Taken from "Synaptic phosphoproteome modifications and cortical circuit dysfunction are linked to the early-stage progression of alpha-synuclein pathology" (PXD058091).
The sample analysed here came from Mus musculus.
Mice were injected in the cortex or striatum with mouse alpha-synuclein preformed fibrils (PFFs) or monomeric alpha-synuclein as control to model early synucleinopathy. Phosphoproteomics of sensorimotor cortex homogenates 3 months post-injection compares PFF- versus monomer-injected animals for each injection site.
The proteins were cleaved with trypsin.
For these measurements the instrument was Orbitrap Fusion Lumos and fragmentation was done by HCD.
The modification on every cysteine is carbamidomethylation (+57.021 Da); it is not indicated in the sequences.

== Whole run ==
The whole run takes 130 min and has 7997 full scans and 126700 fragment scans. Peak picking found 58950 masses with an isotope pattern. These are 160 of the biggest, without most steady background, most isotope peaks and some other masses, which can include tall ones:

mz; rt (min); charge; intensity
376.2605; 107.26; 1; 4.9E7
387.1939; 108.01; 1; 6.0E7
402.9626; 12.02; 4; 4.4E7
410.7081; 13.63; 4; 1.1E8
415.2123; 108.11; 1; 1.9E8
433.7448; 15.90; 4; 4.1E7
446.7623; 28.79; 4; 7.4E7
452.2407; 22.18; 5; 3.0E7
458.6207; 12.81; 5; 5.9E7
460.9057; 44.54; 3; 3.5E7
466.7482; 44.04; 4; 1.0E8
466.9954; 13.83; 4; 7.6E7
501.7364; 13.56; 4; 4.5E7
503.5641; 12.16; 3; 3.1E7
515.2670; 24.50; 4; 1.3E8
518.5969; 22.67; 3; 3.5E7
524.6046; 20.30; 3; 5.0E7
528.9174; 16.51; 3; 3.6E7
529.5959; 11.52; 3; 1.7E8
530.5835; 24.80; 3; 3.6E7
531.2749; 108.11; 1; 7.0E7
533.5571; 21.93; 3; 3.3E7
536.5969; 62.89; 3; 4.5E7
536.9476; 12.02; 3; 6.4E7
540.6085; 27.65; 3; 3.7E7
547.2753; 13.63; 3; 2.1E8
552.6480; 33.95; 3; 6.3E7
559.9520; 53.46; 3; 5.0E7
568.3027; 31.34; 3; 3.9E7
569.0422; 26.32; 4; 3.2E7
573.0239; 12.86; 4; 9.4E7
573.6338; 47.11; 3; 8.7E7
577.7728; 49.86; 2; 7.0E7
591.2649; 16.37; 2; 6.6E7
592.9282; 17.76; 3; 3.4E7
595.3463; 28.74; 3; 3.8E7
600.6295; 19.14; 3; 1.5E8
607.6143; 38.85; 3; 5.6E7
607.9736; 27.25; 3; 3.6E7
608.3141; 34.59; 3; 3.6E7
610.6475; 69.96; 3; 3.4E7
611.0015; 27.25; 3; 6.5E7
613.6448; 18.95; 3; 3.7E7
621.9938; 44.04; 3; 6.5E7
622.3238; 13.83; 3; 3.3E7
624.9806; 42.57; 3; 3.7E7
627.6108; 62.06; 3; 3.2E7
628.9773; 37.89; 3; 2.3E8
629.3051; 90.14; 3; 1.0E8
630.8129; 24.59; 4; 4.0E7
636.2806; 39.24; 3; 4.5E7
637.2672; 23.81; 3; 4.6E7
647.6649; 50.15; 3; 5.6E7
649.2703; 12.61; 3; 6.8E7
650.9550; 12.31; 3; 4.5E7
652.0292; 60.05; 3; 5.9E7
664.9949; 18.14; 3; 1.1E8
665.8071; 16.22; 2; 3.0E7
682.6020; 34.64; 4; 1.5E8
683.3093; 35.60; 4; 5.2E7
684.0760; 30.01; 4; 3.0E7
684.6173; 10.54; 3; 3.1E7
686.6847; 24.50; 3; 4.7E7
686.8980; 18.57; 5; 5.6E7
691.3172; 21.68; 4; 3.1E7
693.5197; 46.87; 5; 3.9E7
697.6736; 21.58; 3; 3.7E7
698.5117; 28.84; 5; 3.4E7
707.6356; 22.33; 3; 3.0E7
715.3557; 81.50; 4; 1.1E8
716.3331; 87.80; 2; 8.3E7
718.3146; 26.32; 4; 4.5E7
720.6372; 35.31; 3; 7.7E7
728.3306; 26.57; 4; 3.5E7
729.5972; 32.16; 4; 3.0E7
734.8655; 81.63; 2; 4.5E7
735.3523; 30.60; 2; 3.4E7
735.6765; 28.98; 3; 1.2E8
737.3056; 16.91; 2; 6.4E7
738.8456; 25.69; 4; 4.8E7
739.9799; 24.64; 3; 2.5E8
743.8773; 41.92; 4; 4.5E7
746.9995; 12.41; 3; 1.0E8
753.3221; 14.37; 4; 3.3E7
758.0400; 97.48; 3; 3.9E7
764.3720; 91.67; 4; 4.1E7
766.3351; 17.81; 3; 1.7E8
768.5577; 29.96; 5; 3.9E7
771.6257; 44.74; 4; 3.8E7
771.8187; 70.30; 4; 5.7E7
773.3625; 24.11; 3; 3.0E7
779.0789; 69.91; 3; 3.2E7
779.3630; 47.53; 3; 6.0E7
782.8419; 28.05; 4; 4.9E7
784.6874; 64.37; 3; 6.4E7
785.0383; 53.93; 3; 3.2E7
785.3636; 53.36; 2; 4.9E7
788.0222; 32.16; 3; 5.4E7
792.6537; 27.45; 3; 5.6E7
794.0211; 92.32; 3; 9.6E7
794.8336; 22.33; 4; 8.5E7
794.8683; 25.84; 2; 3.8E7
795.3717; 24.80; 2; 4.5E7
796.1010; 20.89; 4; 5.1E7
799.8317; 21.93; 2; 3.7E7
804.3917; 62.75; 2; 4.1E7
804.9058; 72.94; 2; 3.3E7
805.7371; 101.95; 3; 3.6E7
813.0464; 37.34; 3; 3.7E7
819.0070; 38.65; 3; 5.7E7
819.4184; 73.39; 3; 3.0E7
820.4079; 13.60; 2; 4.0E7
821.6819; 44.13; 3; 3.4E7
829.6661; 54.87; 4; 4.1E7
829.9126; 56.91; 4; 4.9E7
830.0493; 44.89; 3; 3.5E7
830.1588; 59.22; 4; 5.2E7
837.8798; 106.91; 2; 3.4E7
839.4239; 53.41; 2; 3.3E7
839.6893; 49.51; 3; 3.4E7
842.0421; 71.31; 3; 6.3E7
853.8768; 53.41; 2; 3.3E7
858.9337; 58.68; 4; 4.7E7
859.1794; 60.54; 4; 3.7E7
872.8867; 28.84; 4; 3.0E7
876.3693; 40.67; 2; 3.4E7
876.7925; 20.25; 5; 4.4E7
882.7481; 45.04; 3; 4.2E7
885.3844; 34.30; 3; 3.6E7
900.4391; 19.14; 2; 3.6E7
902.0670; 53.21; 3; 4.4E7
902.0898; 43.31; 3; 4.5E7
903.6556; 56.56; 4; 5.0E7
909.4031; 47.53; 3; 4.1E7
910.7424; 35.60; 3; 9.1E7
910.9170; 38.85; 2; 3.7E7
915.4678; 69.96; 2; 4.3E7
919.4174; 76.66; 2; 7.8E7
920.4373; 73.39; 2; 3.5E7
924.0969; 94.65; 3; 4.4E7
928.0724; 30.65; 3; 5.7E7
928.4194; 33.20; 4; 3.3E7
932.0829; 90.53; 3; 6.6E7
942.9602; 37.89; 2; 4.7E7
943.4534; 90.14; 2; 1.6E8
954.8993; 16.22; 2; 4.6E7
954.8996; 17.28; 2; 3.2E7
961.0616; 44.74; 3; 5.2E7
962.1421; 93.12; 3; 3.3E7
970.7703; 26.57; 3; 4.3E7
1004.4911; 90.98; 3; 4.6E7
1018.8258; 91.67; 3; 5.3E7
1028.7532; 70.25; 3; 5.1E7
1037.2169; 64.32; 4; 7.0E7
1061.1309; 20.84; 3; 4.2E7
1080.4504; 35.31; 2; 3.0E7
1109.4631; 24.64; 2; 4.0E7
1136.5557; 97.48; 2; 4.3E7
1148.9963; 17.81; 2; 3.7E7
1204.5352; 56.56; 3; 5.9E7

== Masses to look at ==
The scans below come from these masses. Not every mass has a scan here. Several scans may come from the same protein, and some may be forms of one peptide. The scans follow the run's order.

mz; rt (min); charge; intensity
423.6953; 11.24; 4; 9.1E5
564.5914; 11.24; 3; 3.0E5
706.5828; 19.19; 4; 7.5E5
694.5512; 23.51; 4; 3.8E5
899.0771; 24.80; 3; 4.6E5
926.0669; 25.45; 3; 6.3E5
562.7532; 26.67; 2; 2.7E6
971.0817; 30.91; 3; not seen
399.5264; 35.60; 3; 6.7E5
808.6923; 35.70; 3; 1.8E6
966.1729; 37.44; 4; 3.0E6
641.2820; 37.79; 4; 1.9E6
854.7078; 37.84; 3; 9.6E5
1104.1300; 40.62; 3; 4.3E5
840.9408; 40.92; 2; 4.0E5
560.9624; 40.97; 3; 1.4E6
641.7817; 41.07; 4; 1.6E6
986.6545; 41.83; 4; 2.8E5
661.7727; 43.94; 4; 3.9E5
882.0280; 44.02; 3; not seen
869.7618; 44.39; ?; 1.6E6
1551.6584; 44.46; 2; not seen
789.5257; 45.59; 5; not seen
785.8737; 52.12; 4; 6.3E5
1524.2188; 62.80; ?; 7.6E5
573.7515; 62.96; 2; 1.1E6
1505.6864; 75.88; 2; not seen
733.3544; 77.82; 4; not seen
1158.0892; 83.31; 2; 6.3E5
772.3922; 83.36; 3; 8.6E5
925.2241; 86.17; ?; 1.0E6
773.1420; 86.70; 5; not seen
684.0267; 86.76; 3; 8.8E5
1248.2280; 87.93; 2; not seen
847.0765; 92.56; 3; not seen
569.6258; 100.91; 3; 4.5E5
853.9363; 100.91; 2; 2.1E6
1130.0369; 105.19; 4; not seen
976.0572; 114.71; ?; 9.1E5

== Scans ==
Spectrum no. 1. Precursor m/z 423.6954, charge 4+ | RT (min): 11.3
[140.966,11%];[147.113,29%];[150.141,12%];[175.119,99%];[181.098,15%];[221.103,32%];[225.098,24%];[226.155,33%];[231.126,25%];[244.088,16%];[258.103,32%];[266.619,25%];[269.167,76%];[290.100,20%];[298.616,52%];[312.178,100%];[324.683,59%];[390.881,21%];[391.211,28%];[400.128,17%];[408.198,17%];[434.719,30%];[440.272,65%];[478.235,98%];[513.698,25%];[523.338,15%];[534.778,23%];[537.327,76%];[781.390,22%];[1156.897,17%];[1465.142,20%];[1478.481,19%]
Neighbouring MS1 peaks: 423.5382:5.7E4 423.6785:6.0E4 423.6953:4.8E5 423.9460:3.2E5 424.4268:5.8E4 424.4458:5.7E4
Call: M[+15.9949]HDSHLSSDEPKHR
ID confidence: 0.99
Peak identities:
- y1, 175.119
- y2, 312.178
- y3, 440.272
- y4, 537.327
- y4(2+), 269.167
- y6, 781.390
- y7(2+), 434.719
- y8(2+), 478.235
- y9(2+), 534.778
- b3, 400.128
- b4(2+), 244.088
- b9(2+), 513.698
- y5-H2O(2+), 324.683
- b2-CH4SO, 221.103
- internal SH, 225.098
- internal PK, 226.155
- internal SSD, 290.100

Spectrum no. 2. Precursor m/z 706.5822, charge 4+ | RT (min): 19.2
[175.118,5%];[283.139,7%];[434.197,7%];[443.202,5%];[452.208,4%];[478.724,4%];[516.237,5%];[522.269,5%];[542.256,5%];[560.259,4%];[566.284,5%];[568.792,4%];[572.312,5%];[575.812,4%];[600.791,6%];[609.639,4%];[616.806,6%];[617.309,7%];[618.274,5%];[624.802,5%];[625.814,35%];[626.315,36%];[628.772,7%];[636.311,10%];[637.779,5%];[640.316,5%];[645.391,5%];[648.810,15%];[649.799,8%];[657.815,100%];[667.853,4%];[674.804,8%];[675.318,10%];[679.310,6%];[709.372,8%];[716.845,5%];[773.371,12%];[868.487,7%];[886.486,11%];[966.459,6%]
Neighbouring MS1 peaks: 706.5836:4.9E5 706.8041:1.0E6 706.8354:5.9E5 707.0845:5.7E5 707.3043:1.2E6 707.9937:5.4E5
Call: GAHAHSGPTSAGSSSVPSPGQPGS[+79.9663]PSVSKK
ID confidence: 0.55
Peak identities:
- y6, 645.391
- y9, 966.459
- y12(2+), 624.802
- y14(2+), 716.845
- b7, 618.274
- b10(2+), 452.208
- b12(2+), 516.237
- y9-H3PO4, 868.487
- y12-H3PO4(2+), 575.812
- y14-H3PO4(2+), 667.853
- b10-H2O(2+), 443.202
- b11-H2O(2+), 478.724
- b15-H2O(2+), 637.779

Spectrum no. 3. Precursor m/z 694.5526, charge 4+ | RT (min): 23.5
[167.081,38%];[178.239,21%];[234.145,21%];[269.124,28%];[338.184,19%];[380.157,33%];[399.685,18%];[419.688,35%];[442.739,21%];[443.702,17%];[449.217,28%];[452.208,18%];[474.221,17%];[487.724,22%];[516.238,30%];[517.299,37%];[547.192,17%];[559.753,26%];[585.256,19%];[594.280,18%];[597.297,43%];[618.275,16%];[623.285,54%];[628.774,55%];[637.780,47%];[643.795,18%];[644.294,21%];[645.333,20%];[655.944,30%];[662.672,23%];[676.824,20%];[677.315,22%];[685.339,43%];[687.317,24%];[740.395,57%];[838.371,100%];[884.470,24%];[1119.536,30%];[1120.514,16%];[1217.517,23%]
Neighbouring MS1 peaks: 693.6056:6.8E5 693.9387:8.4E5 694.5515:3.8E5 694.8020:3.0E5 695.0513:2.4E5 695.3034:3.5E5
Call: GAHAHSGPTSAGSSS[+79.9663]VPSPGQPGS[+79.9663]PSVSK
ID confidence: 0.45
Not ruled out: GAHAHSGPTSAGSS[+79.9663]SVPSPGQPGS[+79.9663]PSVSK, 0.25; GAHAHSGPTSAGSSSVPS[+79.9663]PGQPGS[+79.9663]PSVSK, 0.15; GAHAHSGPTSAGS[+79.9663]SSVPSPGQPGS[+79.9663]PSVSK, 0.05
The doubt is over which residue is modified.
Peak identities, taking the likeliest candidate:
- y2, 234.145
- y5, 517.299
- y8, 838.371
- y8(2+), 419.688
- y11, 1120.514
- b5, 474.221
- b7, 618.275
- b10(2+), 452.208
- b11(2+), 487.724
- b12(2+), 516.238
- b13(2+), 559.753
- y8-H3PO4, 740.395
- y13-H2O(2+), 643.795
- b9-H2O(2+), 399.685
- b15-H3PO4(2+), 637.780
- b16-H3PO4(2+), 687.317
- y13-H2O(2+) 13C, 644.294

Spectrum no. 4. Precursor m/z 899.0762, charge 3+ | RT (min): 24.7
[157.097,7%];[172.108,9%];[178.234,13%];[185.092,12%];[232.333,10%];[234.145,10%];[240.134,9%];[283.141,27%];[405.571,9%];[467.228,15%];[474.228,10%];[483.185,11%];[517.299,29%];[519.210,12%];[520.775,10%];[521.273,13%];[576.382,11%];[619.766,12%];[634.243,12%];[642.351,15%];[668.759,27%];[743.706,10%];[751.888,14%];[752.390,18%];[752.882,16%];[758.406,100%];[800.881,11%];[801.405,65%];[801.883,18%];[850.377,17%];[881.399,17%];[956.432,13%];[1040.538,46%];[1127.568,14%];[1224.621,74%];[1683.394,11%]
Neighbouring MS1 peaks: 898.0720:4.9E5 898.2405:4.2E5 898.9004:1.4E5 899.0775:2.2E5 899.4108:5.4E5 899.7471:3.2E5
Call: GAHAHSGPTSAGSSS[+79.9663]VPSPGQPGSPSVSK
ID confidence: 0.20
Not ruled out: GAHAHS[+79.9663]GPTSAGSSSVPSPGQPGSPSVSK, 0.20; GAHAHSGPTSAGSS[+79.9663]SVPSPGQPGSPSVSK, 0.15; GAHAHSGPTS[+79.9663]AGSSSVPSPGQPGSPSVSK, 0.15
The doubt is over which residue is modified.
Peak identities, taking the likeliest candidate:
- y2, 234.145
- y5, 517.299
- y8, 758.406
- y11, 1040.538
- y11(2+), 520.775
- y12, 1127.568
- y13, 1224.621
- b11-H2O, 956.432
- internal PS-CO, 157.097
- internal PS, 185.092
- internal PGQ, 283.141
- internal PSPGQ, 467.228
- y11(2+) 13C, 521.273

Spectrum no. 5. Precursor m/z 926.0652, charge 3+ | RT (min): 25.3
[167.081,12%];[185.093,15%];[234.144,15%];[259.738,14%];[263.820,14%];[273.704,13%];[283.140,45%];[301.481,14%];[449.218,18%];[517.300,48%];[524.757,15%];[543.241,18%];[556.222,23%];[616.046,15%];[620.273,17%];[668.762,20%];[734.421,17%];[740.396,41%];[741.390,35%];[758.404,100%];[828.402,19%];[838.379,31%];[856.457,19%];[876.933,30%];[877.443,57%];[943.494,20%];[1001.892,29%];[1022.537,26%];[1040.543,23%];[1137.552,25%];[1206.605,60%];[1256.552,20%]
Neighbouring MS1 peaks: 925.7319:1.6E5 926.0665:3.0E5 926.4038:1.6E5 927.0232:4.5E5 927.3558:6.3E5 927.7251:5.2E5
Call: GAHAHS[+79.9663]GPTSAGSSSVPS[+79.9663]PGQPGSPSVSK isolated at M+1
ID confidence: 0.25
Not ruled out: GAHAHSGPTS[+79.9663]AGSSSVPS[+79.9663]PGQPGSPSVSK isolated at M+1, 0.20; GAHAHSGPT[+79.9663]SAGSSSVPS[+79.9663]PGQPGSPSVSK isolated at M+1, 0.10; GAHAHSGPTSAGSSS[+79.9663]VPS[+79.9663]PGQPGSPSVSK isolated at M+1, 0.10
The doubt is over which residue is modified.
Peak identities, taking the likeliest candidate:
- y2, 234.144
- y5, 517.300
- y8, 758.404
- y10, 943.494
- y11, 1040.543
- b12(2+), 556.222
- y8-H2O, 740.396
- y8-NH3, 741.390
- y11-H2O, 1022.537
- y13-H3PO4, 1206.605
- b6-H3PO4, 543.241
- internal SP-H2O, 167.081
- internal SP, 185.093
- internal PGQ, 283.140

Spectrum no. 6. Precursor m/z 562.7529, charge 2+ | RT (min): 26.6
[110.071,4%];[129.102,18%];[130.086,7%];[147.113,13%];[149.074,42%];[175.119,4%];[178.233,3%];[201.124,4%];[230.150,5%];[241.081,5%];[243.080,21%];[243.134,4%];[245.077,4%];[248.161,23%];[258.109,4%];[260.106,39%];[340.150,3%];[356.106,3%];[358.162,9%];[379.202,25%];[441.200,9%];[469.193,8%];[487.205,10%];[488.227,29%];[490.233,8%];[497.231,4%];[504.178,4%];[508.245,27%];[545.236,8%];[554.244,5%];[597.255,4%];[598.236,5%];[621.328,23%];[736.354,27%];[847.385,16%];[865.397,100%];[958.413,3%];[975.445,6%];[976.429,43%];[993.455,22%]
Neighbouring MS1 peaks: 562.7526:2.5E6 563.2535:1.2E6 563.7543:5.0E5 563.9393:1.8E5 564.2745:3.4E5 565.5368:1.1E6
Call: MQEDIEMTK
ID confidence: 0.99
Peak identities:
- y1, 147.113
- y2, 248.161
- y3, 379.202
- y4, 508.245
- y5, 621.328
- y6, 736.354
- y7, 865.397
- y8, 993.455
- y8(2+), 497.231
- b2, 260.106
- b4, 504.178
- y1-H2O, 129.102
- y1-NH3, 130.086
- y2-H2O, 230.150
- y4-H2O, 490.233
- y7-H2O, 847.385
- y8-H2O, 975.445
- y8-NH3, 976.429
- y8-H2O(2+), 488.227
- b2-NH3, 243.080
- p-NH3(2+), 554.244
- internal IE, 243.134
- internal ED, 245.077
- internal QE, 258.109
- internal EDI-H2O, 340.150
- internal EDI, 358.162
- internal EDIE, 487.205

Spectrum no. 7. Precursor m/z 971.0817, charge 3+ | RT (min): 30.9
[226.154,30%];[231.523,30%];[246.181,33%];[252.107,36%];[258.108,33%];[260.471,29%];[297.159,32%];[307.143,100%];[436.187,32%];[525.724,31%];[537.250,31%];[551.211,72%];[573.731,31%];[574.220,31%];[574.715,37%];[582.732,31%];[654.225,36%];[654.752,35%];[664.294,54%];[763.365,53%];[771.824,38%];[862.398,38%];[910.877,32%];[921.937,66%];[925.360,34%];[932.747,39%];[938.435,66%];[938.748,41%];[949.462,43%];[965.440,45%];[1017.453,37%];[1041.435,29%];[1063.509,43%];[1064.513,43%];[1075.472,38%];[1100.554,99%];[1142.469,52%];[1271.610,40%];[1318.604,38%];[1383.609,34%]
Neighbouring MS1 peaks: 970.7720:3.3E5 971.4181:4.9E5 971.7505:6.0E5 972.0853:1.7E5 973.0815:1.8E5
Call: NHRES[+79.9663]NSNQCVYAAHNSVVIDECK
ID confidence: 0.55
Not ruled out: NHRESNS[+79.9663]NQCVYAAHNSVVIDECK, 0.45
The doubt is over which residue is modified.
Peak identities, taking the likeliest candidate:
- y2, 307.143
- y3, 436.187
- y4, 551.211
- y5, 664.294
- y6, 763.365
- y8, 949.462
- y9, 1063.509
- y11, 1271.610
- b2, 252.107
- b4, 537.250
- b9(2+), 574.220
- b10(2+), 654.225
- b13-H3PO4(2+), 771.824
- b19-H3PO4(2+), 1075.472
- p-H3PO4(3+), 938.435
- y9 13C, 1064.513

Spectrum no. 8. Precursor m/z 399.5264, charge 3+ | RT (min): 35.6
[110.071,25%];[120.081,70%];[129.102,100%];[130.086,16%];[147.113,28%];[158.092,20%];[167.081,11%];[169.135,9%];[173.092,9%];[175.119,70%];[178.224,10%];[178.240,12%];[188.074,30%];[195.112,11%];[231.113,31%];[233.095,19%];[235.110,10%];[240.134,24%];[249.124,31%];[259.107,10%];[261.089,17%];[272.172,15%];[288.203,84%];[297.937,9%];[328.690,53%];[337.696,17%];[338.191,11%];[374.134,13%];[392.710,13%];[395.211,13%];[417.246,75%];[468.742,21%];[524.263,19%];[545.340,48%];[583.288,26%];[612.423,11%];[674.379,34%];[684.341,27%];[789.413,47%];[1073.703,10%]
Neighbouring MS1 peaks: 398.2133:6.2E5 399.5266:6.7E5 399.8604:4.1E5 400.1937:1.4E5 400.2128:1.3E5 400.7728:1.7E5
Call: MEFDEKELR
ID confidence: 0.99
Peak identities:
- y1, 175.119
- y2, 288.203
- y3, 417.246
- y4, 545.340
- y5, 674.379
- y5(2+), 337.696
- y6, 789.413
- y6(2+), 395.211
- y7(2+), 468.742
- b2, 261.089
- y1-NH3, 158.092
- y5-H2O(2+), 328.690
- y8-H2O(2+), 524.263
- a2, 233.095
- Imm-F, 120.081

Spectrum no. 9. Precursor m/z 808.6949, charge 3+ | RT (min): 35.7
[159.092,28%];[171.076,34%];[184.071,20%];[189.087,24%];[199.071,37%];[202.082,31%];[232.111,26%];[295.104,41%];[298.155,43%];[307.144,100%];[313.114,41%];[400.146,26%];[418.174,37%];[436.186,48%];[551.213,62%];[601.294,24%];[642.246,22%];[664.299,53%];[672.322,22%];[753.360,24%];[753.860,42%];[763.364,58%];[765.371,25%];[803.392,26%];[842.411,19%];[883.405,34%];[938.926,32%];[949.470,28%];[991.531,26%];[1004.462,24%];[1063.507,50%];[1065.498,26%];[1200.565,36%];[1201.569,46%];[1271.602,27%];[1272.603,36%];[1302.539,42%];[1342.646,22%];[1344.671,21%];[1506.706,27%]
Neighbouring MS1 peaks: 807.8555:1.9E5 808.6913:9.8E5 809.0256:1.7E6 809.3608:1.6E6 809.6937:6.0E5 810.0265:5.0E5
Call: ESNSNQCVYAAHNSVVIDECK
ID confidence: 0.99
Peak identities:
- y2, 307.144
- y3, 436.186
- y4, 551.213
- y5, 664.299
- y6, 763.364
- y8, 949.470
- y9, 1063.507
- y10, 1200.565
- y11, 1271.602
- y12, 1342.646
- y13(2+), 753.360
- y3-H2O, 418.174
- b2-H2O, 199.071
- b3-H2O, 313.114
- b4-H2O, 400.146
- b6-H2O, 642.246
- a2, 189.087
- internal SN-H2O, 184.071
- internal SN, 202.082
- y13(2+) 13C, 753.860
- y10 13C, 1201.569
- y11 13C, 1272.603

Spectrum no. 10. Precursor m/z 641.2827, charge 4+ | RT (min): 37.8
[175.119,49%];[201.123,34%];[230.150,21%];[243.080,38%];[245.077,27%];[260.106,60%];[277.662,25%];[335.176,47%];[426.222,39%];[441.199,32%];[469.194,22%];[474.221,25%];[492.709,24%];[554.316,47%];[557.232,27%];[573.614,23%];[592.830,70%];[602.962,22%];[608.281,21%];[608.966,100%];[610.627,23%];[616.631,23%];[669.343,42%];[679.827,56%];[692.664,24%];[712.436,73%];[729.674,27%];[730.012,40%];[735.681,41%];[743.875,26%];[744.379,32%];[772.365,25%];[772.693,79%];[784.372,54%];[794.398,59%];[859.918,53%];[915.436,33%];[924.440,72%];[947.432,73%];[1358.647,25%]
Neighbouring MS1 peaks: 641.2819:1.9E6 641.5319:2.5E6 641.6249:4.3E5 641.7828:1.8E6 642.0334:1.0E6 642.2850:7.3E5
Call: MQEDIEMTKTQS[+79.9663]IYDDKNHR
ID confidence: 0.55
Not ruled out: MQEDIEMTKT[+79.9663]QSIYDDKNHR, 0.45
The doubt is over which residue is modified.
Peak identities, taking the likeliest candidate:
- y1, 175.119
- y3, 426.222
- y4, 554.316
- y4(2+), 277.662
- y5, 669.343
- y5(2+), 335.176
- y6, 784.372
- y7, 947.432
- y7(2+), 474.221
- b2, 260.106
- y11-H3PO4, 1358.647
- y11-H3PO4(2+), 679.827
- y12-H3PO4(2+), 743.875
- y13-H3PO4(2+), 794.398
- y14-H3PO4(2+), 859.918
- y15-H3PO4(2+), 924.440
- b2-NH3, 243.080
- internal TK, 230.150
- internal ED, 245.077
- y12-H3PO4(2+) 13C, 744.379

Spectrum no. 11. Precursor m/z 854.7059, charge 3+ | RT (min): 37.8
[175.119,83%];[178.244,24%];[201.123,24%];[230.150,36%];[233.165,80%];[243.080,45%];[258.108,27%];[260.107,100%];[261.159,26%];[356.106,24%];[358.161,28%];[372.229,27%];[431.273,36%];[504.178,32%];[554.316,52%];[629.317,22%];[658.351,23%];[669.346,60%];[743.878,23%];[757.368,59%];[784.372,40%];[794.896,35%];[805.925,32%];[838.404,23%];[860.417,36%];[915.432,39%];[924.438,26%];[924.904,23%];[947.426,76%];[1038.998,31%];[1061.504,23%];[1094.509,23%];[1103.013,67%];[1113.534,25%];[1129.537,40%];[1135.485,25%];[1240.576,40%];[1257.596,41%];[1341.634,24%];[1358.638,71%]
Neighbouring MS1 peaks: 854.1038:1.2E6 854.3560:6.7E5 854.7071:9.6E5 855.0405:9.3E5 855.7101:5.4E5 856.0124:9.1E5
Call: MQEDIEMTKTQS[+79.9663]IYDDKNHR
ID confidence: 0.90
Not ruled out: MQEDIEMTKT[+79.9663]QSIYDDKNHR, 0.05
The doubt is over which residue is modified.
Peak identities, taking the likeliest candidate:
- y1, 175.119
- y4, 554.316
- y5, 669.346
- y6, 784.372
- y7, 947.426
- b2, 260.107
- b4, 504.178
- y9-H3PO4, 1129.537
- y10-H3PO4, 1257.596
- y11-H3PO4, 1358.638
- y12-H3PO4(2+), 743.878
- y15-H3PO4(2+), 924.438
- y18-H3PO4(2+), 1103.013
- b2-NH3, 243.080
- internal TK, 230.150
- internal QE, 258.108
- internal EDI, 358.161

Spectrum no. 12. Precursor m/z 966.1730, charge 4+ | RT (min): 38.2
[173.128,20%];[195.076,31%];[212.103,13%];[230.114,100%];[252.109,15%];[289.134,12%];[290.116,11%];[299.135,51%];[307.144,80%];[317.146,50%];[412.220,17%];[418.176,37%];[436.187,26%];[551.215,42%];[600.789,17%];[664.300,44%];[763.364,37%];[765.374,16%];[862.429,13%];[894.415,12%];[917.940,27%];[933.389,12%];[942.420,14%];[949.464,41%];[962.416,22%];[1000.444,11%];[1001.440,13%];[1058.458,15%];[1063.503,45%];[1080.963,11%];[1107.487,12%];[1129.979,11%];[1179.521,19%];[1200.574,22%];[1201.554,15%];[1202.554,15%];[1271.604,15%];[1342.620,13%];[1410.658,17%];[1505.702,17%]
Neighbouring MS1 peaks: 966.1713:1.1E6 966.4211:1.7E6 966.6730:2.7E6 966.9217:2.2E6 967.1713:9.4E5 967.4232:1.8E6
Call: TQSIYDDKNHRESNS[+79.9663]NQCVYAAHNSVVIDECK
ID confidence: 0.50
Not ruled out: TQSIYDDKNHRES[+79.9663]NSNQCVYAAHNSVVIDECK, 0.45
The doubt is over which residue is modified.
Peak identities, taking the likeliest candidate:
- y2, 307.144
- y3, 436.187
- y4, 551.215
- y5, 664.300
- y6, 763.364
- y7, 862.429
- y8, 949.464
- y9, 1063.503
- y10, 1200.574
- y10(2+), 600.789
- y11, 1271.604
- y12, 1342.620
- y13, 1505.702
- b2, 230.114
- b3, 317.146
- b10, 1202.554
- y2-H2O, 289.134
- y2-NH3, 290.116
- y3-H2O, 418.176
- b2-H2O, 212.103
- b3-H2O, 299.135
- b4-H2O, 412.220
- b17-H3PO4(2+), 1000.444
- b19-H3PO4(2+), 1129.979
- internal NH, 252.109

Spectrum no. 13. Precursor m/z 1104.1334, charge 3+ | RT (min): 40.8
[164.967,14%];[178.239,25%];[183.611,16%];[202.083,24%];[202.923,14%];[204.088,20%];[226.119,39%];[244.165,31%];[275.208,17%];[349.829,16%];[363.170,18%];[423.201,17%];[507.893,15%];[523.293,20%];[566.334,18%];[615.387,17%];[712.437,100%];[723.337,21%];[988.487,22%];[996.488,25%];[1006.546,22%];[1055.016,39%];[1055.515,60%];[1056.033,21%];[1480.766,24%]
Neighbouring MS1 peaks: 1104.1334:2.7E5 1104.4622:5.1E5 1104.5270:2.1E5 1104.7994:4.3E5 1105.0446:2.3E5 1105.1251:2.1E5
Call: GGSLGCQTETDPDTQS[+79.9663]PPYMGATS[+79.9663]PPKDKK
ID confidence: 0.25
Not ruled out: GGSLGCQTET[+79.9663]DPDTQSPPYMGATS[+79.9663]PPKDKK, 0.05
The doubt is over which residue is modified.
Peak identities, taking the likeliest candidate:
- y2, 275.208
- y5, 615.387
- y6, 712.437
- b3, 202.083
- internal PPKDK, 566.334

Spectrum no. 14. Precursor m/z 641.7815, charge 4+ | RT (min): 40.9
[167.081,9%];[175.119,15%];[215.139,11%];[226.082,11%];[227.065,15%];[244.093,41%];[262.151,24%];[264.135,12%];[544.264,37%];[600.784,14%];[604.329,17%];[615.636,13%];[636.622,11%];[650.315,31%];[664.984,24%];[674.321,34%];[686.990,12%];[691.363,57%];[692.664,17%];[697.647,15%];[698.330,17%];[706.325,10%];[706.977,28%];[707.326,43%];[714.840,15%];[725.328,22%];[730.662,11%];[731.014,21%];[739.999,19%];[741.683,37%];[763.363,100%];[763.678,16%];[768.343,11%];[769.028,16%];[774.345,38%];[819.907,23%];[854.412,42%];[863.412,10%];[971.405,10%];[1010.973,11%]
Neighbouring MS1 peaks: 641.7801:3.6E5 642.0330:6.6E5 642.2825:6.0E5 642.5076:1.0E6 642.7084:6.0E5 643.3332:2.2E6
Call: DQFGSSHS[+79.9663]LPEVQQHMREESR
ID confidence: 0.40
Not ruled out: DQFGS[+79.9663]SHSLPEVQQHMREESR, 0.30; DQFGSS[+79.9663]HSLPEVQQHMREESR, 0.25
The doubt is over which residue is modified.
Peak identities, taking the likeliest candidate:
- y1, 175.119
- y2, 262.151
- y9(2+), 600.784
- y10(2+), 650.315
- y11(2+), 714.840
- y12(2+), 763.363
- y13(2+), 819.907
- y18(3+), 725.328
- y19(3+), 774.345
- b2, 244.093
- y14-H3PO4(2+), 854.412
- b2-H2O, 226.082
- b2-NH3, 227.065

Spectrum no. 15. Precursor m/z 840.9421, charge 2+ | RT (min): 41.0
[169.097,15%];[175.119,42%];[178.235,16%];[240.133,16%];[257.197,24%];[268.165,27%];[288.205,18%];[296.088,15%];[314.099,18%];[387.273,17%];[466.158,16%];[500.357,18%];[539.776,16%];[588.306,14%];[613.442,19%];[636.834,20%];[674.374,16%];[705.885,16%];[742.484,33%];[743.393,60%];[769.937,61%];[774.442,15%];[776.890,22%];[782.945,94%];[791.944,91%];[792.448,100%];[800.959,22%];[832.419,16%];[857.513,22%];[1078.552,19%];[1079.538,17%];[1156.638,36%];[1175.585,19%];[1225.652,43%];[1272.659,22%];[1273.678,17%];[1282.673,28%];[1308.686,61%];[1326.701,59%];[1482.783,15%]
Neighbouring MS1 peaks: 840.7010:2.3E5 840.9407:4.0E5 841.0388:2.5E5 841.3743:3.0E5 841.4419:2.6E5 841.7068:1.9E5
Call: KKTS[+79.9663]GNQDEILVIR
ID confidence: 0.95
Peak identities:
- y1, 175.119
- y2, 288.205
- y3, 387.273
- y4, 500.357
- y5, 613.442
- y6, 742.484
- y7, 857.513
- y10, 1156.638
- y13(2+), 776.890
- b2, 257.197
- y11-H3PO4, 1225.652
- y12-H3PO4, 1326.701
- p-H3PO4(2+), 791.944
- p-NH3(2+), 832.419
- p-H3PO4(2+) 13C, 792.448

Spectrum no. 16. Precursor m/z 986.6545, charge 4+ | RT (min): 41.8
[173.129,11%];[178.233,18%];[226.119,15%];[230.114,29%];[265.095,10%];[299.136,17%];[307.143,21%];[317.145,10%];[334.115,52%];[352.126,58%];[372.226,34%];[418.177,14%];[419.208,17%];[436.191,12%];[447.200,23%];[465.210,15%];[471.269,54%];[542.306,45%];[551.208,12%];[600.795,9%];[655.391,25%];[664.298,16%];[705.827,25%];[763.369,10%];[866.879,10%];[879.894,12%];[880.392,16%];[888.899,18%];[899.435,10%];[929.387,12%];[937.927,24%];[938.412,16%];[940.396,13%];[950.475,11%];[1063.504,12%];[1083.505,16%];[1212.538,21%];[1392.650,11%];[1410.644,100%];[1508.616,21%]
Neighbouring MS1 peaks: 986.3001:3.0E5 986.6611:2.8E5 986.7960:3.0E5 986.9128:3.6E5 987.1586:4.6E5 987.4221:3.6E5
Call: TQSIYDDKNHRES[+79.9663]NS[+79.9663]NQCVYAAHNSVVIDECK isolated at M+2
ID confidence: 0.15
Not ruled out: TQSIYDDKNHRESNS[+79.9663]NQCVY[+79.9663]AAHNSVVIDECK isolated at M+2, 0.10; TQSIYDDKNHRES[+79.9663]NSNQCVY[+79.9663]AAHNSVVIDECK isolated at M+2, 0.10; TQSIY[+79.9663]DDKNHRESNSNQCVY[+79.9663]AAHNSVVIDECK isolated at M+2, 0.10
The doubt is over which residue is modified.
Peak identities, taking the likeliest candidate:
- y2, 307.143
- y3, 436.191
- y4, 551.208
- y5, 664.298
- y6, 763.369
- y9, 1063.504
- y10(2+), 600.795
- b2, 230.114
- b3, 317.145
- y3-H2O, 418.177
- y16-H2O(2+), 937.927
- y16-NH3(2+), 938.412
- b3-H2O, 299.136

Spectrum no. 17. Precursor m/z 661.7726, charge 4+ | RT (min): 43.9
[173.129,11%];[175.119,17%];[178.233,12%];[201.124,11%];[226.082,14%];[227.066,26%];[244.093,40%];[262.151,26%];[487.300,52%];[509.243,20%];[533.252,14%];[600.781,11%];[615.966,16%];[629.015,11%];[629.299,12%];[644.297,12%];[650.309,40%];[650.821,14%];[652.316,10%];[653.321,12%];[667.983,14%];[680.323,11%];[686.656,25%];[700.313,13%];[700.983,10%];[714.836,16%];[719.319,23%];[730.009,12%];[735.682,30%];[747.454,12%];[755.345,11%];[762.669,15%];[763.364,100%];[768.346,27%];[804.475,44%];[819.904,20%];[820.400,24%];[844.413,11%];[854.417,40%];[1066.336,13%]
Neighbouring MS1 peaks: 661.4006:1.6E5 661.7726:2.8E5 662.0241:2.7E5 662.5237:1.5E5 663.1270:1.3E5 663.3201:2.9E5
Call: DQFGS[+79.9663]SHS[+79.9663]LPEVQQHMREESR
ID confidence: 0.50
Not ruled out: DQFGSS[+79.9663]HS[+79.9663]LPEVQQHMREESR, 0.35; DQFGS[+79.9663]S[+79.9663]HSLPEVQQHMREESR, 0.10
The doubt is over which residue is modified.
Peak identities, taking the likeliest candidate:
- y1, 175.119
- y2, 262.151
- y9(2+), 600.781
- y10(2+), 650.309
- y11(2+), 714.836
- y12(2+), 763.364
- y12(3+), 509.243
- y13(2+), 819.904
- b2, 244.093
- y14-H3PO4(2+), 854.417
- b2-H2O, 226.082
- b2-NH3, 227.066
- y13(2+) 13C, 820.400

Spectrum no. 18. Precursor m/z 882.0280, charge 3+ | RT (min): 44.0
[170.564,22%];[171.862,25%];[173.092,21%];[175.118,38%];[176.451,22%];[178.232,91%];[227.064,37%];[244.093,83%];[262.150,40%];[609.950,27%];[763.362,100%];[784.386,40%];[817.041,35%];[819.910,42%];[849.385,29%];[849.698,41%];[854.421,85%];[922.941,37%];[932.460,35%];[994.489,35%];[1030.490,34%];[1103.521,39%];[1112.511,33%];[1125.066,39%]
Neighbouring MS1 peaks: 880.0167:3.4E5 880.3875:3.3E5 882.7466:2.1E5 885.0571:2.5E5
Call: DQFGS[+79.9663]SHS[+79.9663]LPEVQQHMREESR
ID confidence: 0.55
Not ruled out: DQFGSS[+79.9663]HS[+79.9663]LPEVQQHMREESR, 0.35
The doubt is over which residue is modified.
Peak identities, taking the likeliest candidate:
- y1, 175.118
- y2, 262.150
- y12(2+), 763.362
- y13(2+), 819.910
- b2, 244.093
- y14-H3PO4(2+), 854.421
- y15-H3PO4(2+), 922.941
- b2-NH3, 227.064

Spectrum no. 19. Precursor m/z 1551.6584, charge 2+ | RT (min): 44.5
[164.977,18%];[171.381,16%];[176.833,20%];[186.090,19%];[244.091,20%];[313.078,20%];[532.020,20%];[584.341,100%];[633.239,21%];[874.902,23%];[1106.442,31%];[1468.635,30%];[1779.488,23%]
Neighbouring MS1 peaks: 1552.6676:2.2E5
Call: GGSLGCQTETDPDTQSPPYMGATS[+79.9663]PPKDK
ID confidence: 0.50
Peak identities:
- y5, 584.341
- y13, 1468.635
- b11, 1106.442

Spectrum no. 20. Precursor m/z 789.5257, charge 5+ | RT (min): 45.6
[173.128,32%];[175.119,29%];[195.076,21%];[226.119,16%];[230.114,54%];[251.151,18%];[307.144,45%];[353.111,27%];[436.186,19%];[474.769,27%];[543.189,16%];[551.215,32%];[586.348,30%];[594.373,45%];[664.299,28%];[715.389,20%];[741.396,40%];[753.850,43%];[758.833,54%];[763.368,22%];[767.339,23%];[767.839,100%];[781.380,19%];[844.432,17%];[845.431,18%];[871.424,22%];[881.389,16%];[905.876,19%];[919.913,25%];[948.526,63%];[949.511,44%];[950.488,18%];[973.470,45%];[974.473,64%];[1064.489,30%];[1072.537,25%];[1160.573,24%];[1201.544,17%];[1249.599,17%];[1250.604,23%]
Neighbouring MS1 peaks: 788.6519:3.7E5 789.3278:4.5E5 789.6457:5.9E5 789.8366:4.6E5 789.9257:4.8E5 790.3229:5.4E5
Call: no reliable match

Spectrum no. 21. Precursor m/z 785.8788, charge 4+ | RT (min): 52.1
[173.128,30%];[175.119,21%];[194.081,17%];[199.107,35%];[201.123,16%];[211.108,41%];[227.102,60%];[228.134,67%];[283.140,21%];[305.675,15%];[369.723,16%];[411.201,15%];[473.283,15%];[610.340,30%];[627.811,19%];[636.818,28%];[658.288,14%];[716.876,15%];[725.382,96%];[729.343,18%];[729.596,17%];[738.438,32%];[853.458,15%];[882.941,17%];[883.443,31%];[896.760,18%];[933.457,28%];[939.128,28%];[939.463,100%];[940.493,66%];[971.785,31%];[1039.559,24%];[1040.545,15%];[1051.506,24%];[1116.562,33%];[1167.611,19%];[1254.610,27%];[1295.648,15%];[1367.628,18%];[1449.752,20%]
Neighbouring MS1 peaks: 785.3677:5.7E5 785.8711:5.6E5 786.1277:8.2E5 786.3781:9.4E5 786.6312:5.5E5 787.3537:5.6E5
Call: VQPEIEELDRS[+79.9663]PSMPGQQVSDKHQLGR
ID confidence: 0.85
Peak identities:
- y1, 175.119
- y4, 473.283
- y5, 610.340
- y5(2+), 305.675
- y6, 738.438
- y6(2+), 369.723
- y7, 853.458
- y8, 940.493
- y9, 1039.559
- y10, 1167.611
- y13, 1449.752
- y13(2+), 725.382
- y16(2+), 882.941
- y25(3+), 971.785
- b2, 228.134
- y13-NH3(2+), 716.876
- b2-NH3, 211.108
- internal PE-CO, 199.107
- internal PE, 227.102
- internal PGQ, 283.140
- y16(2+) 13C, 883.443

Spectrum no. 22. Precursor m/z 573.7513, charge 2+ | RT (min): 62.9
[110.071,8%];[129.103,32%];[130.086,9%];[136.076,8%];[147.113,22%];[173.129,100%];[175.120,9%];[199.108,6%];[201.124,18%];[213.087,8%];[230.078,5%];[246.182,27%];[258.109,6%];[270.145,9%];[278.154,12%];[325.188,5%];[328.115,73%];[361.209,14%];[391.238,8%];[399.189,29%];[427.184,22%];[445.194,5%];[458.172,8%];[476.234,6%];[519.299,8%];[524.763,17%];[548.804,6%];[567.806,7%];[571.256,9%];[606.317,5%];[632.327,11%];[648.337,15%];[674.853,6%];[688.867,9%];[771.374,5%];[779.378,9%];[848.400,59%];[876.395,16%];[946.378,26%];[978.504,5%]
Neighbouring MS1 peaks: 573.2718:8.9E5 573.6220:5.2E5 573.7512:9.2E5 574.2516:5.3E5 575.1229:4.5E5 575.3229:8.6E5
Call: SIS[+79.9663]MEQLMK
ID confidence: 0.99
Peak identities:
- y1, 147.113
- y2, 278.154
- y3, 391.238
- y4, 519.299
- y5, 648.337
- y6, 779.378
- y7, 946.378
- b2, 201.124
- y1-H2O, 129.103
- y1-NH3, 130.086
- y7-H3PO4, 848.400
- b3-H3PO4, 270.145
- b7-H3PO4, 771.374
- a2, 173.129
- p-H3PO4(2+), 524.763
- internal EQ, 258.109

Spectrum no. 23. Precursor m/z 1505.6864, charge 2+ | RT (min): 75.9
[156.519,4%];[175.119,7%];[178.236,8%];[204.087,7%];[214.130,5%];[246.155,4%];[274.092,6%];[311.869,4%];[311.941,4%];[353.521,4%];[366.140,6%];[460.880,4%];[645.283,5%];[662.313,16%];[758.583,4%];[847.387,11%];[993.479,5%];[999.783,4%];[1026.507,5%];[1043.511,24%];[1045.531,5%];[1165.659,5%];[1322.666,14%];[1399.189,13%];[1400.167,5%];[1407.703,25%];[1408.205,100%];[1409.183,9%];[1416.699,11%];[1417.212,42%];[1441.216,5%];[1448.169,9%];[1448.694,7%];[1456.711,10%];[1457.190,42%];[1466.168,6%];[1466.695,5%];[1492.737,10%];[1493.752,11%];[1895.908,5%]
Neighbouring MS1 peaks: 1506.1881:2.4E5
Call: GRIPIVAQNSEEES[+79.9663]PLS[+79.9663]PVGQPMGMAR
ID confidence: 0.85
Not ruled out: GRIPIVAQNS[+79.9663]EEESPLS[+79.9663]PVGQPMGMAR, 0.05
The doubt is over which residue is modified.
Peak identities, taking the likeliest candidate:
- y1, 175.119
- y2, 246.155
- y6, 662.313
- y8, 847.387
- y10, 1043.511
- b2, 214.130
- y6-NH3, 645.283
- y13-H3PO4, 1322.666
- b14-H3PO4, 1492.737
- b14-H3PO4 13C, 1493.752

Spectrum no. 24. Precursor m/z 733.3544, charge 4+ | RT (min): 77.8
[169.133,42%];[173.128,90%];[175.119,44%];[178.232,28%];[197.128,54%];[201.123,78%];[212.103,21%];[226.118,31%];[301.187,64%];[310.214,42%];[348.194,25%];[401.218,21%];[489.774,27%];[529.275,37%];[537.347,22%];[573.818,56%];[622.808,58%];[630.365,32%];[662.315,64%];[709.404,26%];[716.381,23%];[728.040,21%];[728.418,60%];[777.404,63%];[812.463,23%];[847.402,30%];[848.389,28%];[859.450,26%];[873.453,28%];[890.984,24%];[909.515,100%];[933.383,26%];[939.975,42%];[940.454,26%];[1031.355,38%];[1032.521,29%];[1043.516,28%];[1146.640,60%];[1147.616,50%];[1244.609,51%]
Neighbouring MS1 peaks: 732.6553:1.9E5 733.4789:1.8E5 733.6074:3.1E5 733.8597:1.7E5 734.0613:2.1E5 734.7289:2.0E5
Call: GRIPIVAQNSEEES[+79.9663]PLSPVGQPMGMAR
ID confidence: 0.25
Not ruled out: GRIPIVAQNS[+79.9663]EEESPLSPVGQPMGMAR, 0.20; GRIPIVAQNSEEESPLS[+79.9663]PVGQPMGMAR, 0.15
The doubt is over which residue is modified.
Peak identities, taking the likeliest candidate:
- y1, 175.119
- y6, 662.315
- y8, 847.402
- y10, 1043.516
- b5, 537.347
- b11-H2O, 1147.616

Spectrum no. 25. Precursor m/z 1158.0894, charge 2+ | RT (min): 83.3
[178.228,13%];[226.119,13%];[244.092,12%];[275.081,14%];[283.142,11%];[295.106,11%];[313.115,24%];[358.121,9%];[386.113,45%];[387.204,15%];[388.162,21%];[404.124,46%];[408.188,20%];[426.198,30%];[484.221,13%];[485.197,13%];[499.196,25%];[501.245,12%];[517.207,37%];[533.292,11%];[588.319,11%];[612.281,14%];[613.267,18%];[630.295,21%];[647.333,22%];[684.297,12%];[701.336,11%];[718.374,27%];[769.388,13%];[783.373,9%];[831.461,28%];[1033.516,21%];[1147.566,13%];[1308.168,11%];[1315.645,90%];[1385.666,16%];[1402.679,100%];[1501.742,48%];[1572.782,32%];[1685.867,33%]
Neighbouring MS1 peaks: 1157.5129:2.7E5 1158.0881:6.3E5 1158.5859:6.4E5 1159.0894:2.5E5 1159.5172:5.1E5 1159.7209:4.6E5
Call: ENCLILAVSPANSDLANSDALK
ID confidence: 0.99
Peak identities:
- y5, 533.292
- y6, 647.333
- y7, 718.374
- y8, 831.461
- y10, 1033.516
- y11, 1147.566
- y13, 1315.645
- y14, 1402.679
- y15, 1501.742
- y16, 1572.782
- y17, 1685.867
- b2, 244.092
- b3, 404.124
- b4, 517.207
- b5, 630.295
- y14-NH3, 1385.666
- b3-H2O, 386.113
- b4-H2O, 499.196
- b5-H2O, 612.281
- b5-NH3, 613.267
- internal NC, 275.081
- internal PAN, 283.142
- internal CLI, 387.204
- internal NCL, 388.162
- internal PANSD, 485.197
- internal NCLI, 501.245

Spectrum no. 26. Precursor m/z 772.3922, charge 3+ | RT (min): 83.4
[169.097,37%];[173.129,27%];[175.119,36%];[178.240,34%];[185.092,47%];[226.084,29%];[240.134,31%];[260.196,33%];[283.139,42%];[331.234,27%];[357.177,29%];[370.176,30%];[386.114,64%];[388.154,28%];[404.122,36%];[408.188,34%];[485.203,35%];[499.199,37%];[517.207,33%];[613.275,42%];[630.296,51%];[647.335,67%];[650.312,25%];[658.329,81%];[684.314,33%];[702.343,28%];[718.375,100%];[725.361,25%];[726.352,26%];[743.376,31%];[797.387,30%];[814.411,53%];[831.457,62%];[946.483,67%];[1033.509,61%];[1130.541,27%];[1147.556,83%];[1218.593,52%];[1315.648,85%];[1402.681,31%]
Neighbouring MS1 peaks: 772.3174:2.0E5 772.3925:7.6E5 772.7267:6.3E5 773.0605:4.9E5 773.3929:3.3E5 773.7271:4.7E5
The same neutral mass as scan 25, in a different charge state and at about the same time. The peaks in common include that scan's b5, y6, y7, y8, y10, y11, y13 and y14.
Call: ENCLILAVSPANSDLANSDALK
ID confidence: 0.99
Peak identities:
- y2, 260.196
- y3, 331.234
- y6, 647.335
- y7, 718.375
- y8, 831.457
- y9, 946.483
- y10, 1033.509
- y11, 1147.556
- y12, 1218.593
- y13, 1315.648
- y13(2+), 658.329
- y14, 1402.681
- b3, 404.122
- b4, 517.207
- b5, 630.296
- b6, 743.376
- b7, 814.411
- y11-NH3, 1130.541
- b2-H2O, 226.084
- b3-H2O, 386.114
- b4-H2O, 499.199
- b6-H2O, 725.361
- b6-NH3, 726.352
- b7-NH3, 797.387
- internal PA, 169.097
- internal SP, 185.092
- internal PAN, 283.139

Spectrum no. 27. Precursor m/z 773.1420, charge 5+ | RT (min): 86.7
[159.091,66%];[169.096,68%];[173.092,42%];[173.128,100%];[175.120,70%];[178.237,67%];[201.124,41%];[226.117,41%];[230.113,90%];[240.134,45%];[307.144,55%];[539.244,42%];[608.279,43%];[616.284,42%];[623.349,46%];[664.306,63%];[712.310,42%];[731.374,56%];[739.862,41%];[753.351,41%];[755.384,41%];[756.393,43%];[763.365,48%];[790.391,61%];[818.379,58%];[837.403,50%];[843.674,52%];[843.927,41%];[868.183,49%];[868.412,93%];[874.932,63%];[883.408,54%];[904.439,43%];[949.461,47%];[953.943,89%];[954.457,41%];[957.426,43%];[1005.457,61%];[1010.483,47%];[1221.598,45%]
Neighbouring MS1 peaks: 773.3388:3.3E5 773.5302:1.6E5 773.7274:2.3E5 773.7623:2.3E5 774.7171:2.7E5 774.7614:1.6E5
Call: TQS[+79.9663]IYDDKNHRESNSNQCVYAAHNSVVIDECK
ID confidence: 0.20
Not ruled out: TQSIY[+79.9663]DDKNHRESNSNQCVYAAHNSVVIDECK, 0.15; TQSIYDDKNHRES[+79.9663]NSNQCVYAAHNSVVIDECK, 0.10; TQSIYDDKNHRESNS[+79.9663]NQCVYAAHNSVVIDECK, 0.05
The doubt is over which residue is modified.
Peak identities, taking the likeliest candidate:
- y2, 307.144
- y5, 664.306
- y6, 763.365
- y8, 949.461
- y13(2+), 753.351
- b2, 230.113

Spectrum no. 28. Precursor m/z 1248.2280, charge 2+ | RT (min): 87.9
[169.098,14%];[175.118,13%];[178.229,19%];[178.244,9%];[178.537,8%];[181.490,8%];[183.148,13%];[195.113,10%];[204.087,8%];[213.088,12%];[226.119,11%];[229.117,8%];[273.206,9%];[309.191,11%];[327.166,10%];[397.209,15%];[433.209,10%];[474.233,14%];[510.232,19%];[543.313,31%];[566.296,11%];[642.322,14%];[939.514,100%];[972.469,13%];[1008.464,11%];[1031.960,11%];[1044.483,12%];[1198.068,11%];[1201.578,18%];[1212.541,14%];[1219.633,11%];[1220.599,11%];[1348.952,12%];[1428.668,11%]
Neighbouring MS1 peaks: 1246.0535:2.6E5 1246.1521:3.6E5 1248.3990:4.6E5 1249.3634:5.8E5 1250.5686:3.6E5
Call: no reliable match

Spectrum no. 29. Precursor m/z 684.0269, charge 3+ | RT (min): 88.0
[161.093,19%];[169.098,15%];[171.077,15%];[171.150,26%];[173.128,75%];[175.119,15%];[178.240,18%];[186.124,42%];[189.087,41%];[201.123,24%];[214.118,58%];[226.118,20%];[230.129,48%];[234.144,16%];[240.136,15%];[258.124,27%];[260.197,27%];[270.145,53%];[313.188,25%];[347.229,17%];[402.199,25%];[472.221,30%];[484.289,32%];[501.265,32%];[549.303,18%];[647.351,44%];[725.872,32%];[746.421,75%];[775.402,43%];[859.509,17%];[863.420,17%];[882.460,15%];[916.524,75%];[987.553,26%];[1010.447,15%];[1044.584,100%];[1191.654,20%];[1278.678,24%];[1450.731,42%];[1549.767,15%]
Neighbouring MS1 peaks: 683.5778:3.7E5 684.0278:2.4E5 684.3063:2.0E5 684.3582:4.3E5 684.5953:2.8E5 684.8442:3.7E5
Call: TSVNVVGDSFGAGIVYHLSK
ID confidence: 0.99
Peak identities:
- y2, 234.144
- y3, 347.229
- y4, 484.289
- y5, 647.351
- y6, 746.421
- y7, 859.509
- y8, 916.524
- y9, 987.553
- y10, 1044.584
- y11, 1191.654
- y12, 1278.678
- y14, 1450.731
- y14(2+), 725.872
- y15(2+), 775.402
- b2, 189.087
- b4, 402.199
- b5, 501.265
- b2-H2O, 171.077
- b3-H2O, 270.145
- b16-NH3, 1549.767
- a2, 161.093
- internal LS-CO, 173.128
- internal VN-CO, 186.124
- internal LS, 201.123
- internal VN, 214.118
- internal VNV, 313.188

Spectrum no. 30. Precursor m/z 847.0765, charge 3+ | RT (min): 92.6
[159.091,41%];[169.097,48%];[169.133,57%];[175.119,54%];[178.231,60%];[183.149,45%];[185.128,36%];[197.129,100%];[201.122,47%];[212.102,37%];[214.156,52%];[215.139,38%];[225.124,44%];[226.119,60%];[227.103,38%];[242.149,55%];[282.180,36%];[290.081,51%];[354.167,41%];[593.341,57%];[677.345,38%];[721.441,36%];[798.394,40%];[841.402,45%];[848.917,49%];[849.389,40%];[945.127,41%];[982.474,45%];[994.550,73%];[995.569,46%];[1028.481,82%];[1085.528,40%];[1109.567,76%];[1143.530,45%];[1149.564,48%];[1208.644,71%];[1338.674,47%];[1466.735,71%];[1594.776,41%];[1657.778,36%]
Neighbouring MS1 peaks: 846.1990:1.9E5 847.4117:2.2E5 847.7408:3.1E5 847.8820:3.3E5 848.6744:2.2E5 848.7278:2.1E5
Call: QLELACETQEEVDSWKASFLR
ID confidence: 0.99
Peak identities:
- y1, 175.119
- y5, 593.341
- y6, 721.441
- y8, 994.550
- y9, 1109.567
- y10, 1208.644
- y12, 1466.735
- y13, 1594.776
- y17(2+), 1028.481
- b2, 242.149
- b2-NH3, 225.124
- b3-NH3, 354.167
- a2, 214.156
- p-NH3(3+), 841.402
- internal LA, 185.128
- internal CE, 290.081
- Imm-W, 159.091

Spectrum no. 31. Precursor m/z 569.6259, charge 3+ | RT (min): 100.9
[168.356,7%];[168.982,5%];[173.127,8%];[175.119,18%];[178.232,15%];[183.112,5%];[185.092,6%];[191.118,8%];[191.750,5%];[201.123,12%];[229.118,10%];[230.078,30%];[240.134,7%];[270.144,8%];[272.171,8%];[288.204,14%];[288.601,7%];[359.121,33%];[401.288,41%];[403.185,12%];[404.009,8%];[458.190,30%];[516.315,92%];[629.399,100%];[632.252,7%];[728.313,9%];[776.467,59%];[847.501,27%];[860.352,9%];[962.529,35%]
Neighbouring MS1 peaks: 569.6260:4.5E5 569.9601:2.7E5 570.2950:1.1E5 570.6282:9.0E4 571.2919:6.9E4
Call: NDEVSSLDAFLDLIR
ID confidence: 0.99
Peak identities:
- y1, 175.119
- y2, 288.204
- y3, 401.288
- y4, 516.315
- y5, 629.399
- y6, 776.467
- y7, 847.501
- y8, 962.529
- b2, 230.078
- b3, 359.121
- b4, 458.190
- b6, 632.252
- b7-NH3, 728.313
- internal SL-CO, 173.127
- internal SL-H2O, 183.112
- internal SL, 201.123
- internal EV, 229.118
- internal EVSS, 403.185

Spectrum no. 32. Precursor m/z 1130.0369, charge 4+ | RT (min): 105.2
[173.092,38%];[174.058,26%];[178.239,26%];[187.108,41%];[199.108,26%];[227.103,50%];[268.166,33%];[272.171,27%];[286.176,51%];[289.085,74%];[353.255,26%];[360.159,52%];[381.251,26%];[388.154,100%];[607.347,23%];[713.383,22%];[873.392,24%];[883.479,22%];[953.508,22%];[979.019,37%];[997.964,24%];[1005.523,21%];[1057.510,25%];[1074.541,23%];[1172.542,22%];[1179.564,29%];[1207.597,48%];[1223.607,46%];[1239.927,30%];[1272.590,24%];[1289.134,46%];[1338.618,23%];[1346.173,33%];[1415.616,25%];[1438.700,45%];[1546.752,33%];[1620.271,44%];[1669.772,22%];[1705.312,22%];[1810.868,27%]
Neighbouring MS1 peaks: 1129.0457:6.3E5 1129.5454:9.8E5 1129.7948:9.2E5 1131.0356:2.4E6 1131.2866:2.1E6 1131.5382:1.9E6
Call: [+42.0106]-MDVADPEPLGLFSEGELMSVGMDT[+79.9663]FIHRIDSTEVIYQPR
ID confidence: 0.40
Not ruled out: [+42.0106]-MDVADPEPLGLFSEGELMSVGMDTFIHRIDS[+79.9663]TEVIYQPR, 0.40; [+42.0106]-MDVADPEPLGLFSEGELMSVGMDTFIHRIDST[+79.9663]EVIYQPR, 0.05
The doubt is over which residue is modified.
Peak identities, taking the likeliest candidate:
- y2, 272.171
- y10, 1207.597
- y21(2+), 1272.590
- y31(2+), 1810.868
- y32(3+), 1239.927
- b1, 174.058
- b2, 289.085
- b3, 388.154
- y16-H3PO4(2+), 979.019
- y21-H3PO4(2+), 1223.607
- y22-H3PO4(2+), 1289.134
- y25-H3PO4(2+), 1438.700
- y27-H3PO4(2+), 1546.752
- y28-H3PO4(2+), 1620.271
- a3, 360.159
- internal SV, 187.108
- internal PE-CO, 199.108
- internal PE, 227.103
- internal PLG, 268.166
- internal PLGL, 381.251
- internal PEPLGL, 607.347

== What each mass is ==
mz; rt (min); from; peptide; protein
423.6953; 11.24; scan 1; M[+15.9949]HDSHLSSDEPKHR; Slc1a2
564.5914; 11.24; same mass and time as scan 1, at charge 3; M[+15.9949]HDSHLSSDEPKHR; Slc1a2
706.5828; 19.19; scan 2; GAHAHSGPTSAGSSSVPSPGQPGS[+79.9663]PSVSKK (uncertain); Pclo, if the peptide is right
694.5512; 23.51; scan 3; GAHAHSGPTSAGSSS[+79.9663]VPSPGQPGS[+79.9663]PSVSK (site uncertain); Pclo
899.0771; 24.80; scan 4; GAHAHSGPTSAGSSS[+79.9663]VPSPGQPGSPSVSK (only a guess); Pclo, if the peptide is right
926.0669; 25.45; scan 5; GAHAHS[+79.9663]GPTSAGSSSVPS[+79.9663]PGQPGSPSVSK isolated at M+1 (only a guess); Pclo, if the peptide is right
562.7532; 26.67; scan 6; MQEDIEMTK; Slc1a2
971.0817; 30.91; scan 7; NHRES[+79.9663]NSNQCVYAAHNSVVIDECK (site uncertain); Slc1a2
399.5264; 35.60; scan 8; MEFDEKELR; Dnm1
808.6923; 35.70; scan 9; ESNSNQCVYAAHNSVVIDECK; Slc1a2
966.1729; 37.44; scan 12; TQSIYDDKNHRESNS[+79.9663]NQCVYAAHNSVVIDECK (site uncertain); Slc1a2
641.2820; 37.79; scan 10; MQEDIEMTKTQS[+79.9663]IYDDKNHR (site uncertain); Slc1a2
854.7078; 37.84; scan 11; MQEDIEMTKTQS[+79.9663]IYDDKNHR (site uncertain); Slc1a2
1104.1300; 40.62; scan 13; GGSLGCQTETDPDTQS[+79.9663]PPYMGATS[+79.9663]PPKDKK (only a guess); Pclo, if the peptide is right
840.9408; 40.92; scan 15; KKTS[+79.9663]GNQDEILVIR; Dnm1
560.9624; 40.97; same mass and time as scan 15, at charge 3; KKTS[+79.9663]GNQDEILVIR; Dnm1
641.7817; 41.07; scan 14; DQFGSSHS[+79.9663]LPEVQQHMREESR (site uncertain); Pclo
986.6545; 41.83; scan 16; TQSIYDDKNHRES[+79.9663]NS[+79.9663]NQCVYAAHNSVVIDECK isolated at M+2 (only a guess); Slc1a2, if the peptide is right
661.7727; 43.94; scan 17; DQFGS[+79.9663]SHS[+79.9663]LPEVQQHMREESR (site uncertain); Pclo
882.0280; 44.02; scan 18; DQFGS[+79.9663]SHS[+79.9663]LPEVQQHMREESR (site uncertain); Pclo
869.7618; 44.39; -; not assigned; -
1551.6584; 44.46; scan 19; GGSLGCQTETDPDTQSPPYMGATS[+79.9663]PPKDK (uncertain); Pclo, if the peptide is right
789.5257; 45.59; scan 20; not assigned; -
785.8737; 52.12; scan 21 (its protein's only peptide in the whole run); VQPEIEELDRS[+79.9663]PSMPGQQVSDKHQLGR; Syt5 (rests on one peptide)
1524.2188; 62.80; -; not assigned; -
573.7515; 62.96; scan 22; SIS[+79.9663]MEQLMK; Pclo
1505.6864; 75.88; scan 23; GRIPIVAQNSEEES[+79.9663]PLS[+79.9663]PVGQPMGMAR (site uncertain); Pclo
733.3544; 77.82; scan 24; GRIPIVAQNSEEES[+79.9663]PLSPVGQPMGMAR (only a guess); Pclo, if the peptide is right
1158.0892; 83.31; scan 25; ENCLILAVSPANSDLANSDALK; Dnm1
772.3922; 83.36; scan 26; ENCLILAVSPANSDLANSDALK; Dnm1
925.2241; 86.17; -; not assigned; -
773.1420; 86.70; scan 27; TQS[+79.9663]IYDDKNHRESNSNQCVYAAHNSVVIDECK (only a guess); Slc1a2, if the peptide is right
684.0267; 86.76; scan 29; TSVNVVGDSFGAGIVYHLSK; Slc1a2
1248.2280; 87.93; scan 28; not assigned; -
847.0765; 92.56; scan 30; QLELACETQEEVDSWKASFLR; Dnm1
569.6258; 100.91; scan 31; NDEVSSLDAFLDLIR; Slc1a2
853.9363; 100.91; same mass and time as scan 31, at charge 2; NDEVSSLDAFLDLIR; Slc1a2
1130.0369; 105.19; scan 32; [+42.0106]-MDVADPEPLGLFSEGELMSVGMDT[+79.9663]FIHRIDSTEVIYQPR (site uncertain); Stk11
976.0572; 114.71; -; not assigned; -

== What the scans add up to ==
- Scans 1, 6, 7, 9, 10, 11, 12, 29 and 31: 8 peptides of Excitatory amino acid transporter 2 (Slc1a2, P43006). These scans cover residues 18-31, 159-173, 478-497 and 509-549 of its 572 residues. Scans 16 and 27 may belong here too.
- Scans 3, 14, 17, 18, 22 and 23: 4 peptides of Protein piccolo (Pclo, Q9QYX7). These scans cover residues 4277-4303, 4318-4338, 4575-4603 and 4704-4712 of its 5068 residues. Scans 2, 4, 5, 13, 19 and 24 may belong here too.
- Scans 8, 15, 25, 26 and 30: 4 peptides of Dynamin-1 (Dnm1, P39053). These scans cover residues 167-188, 377-385, 509-522 and 602-622 of its 867 residues.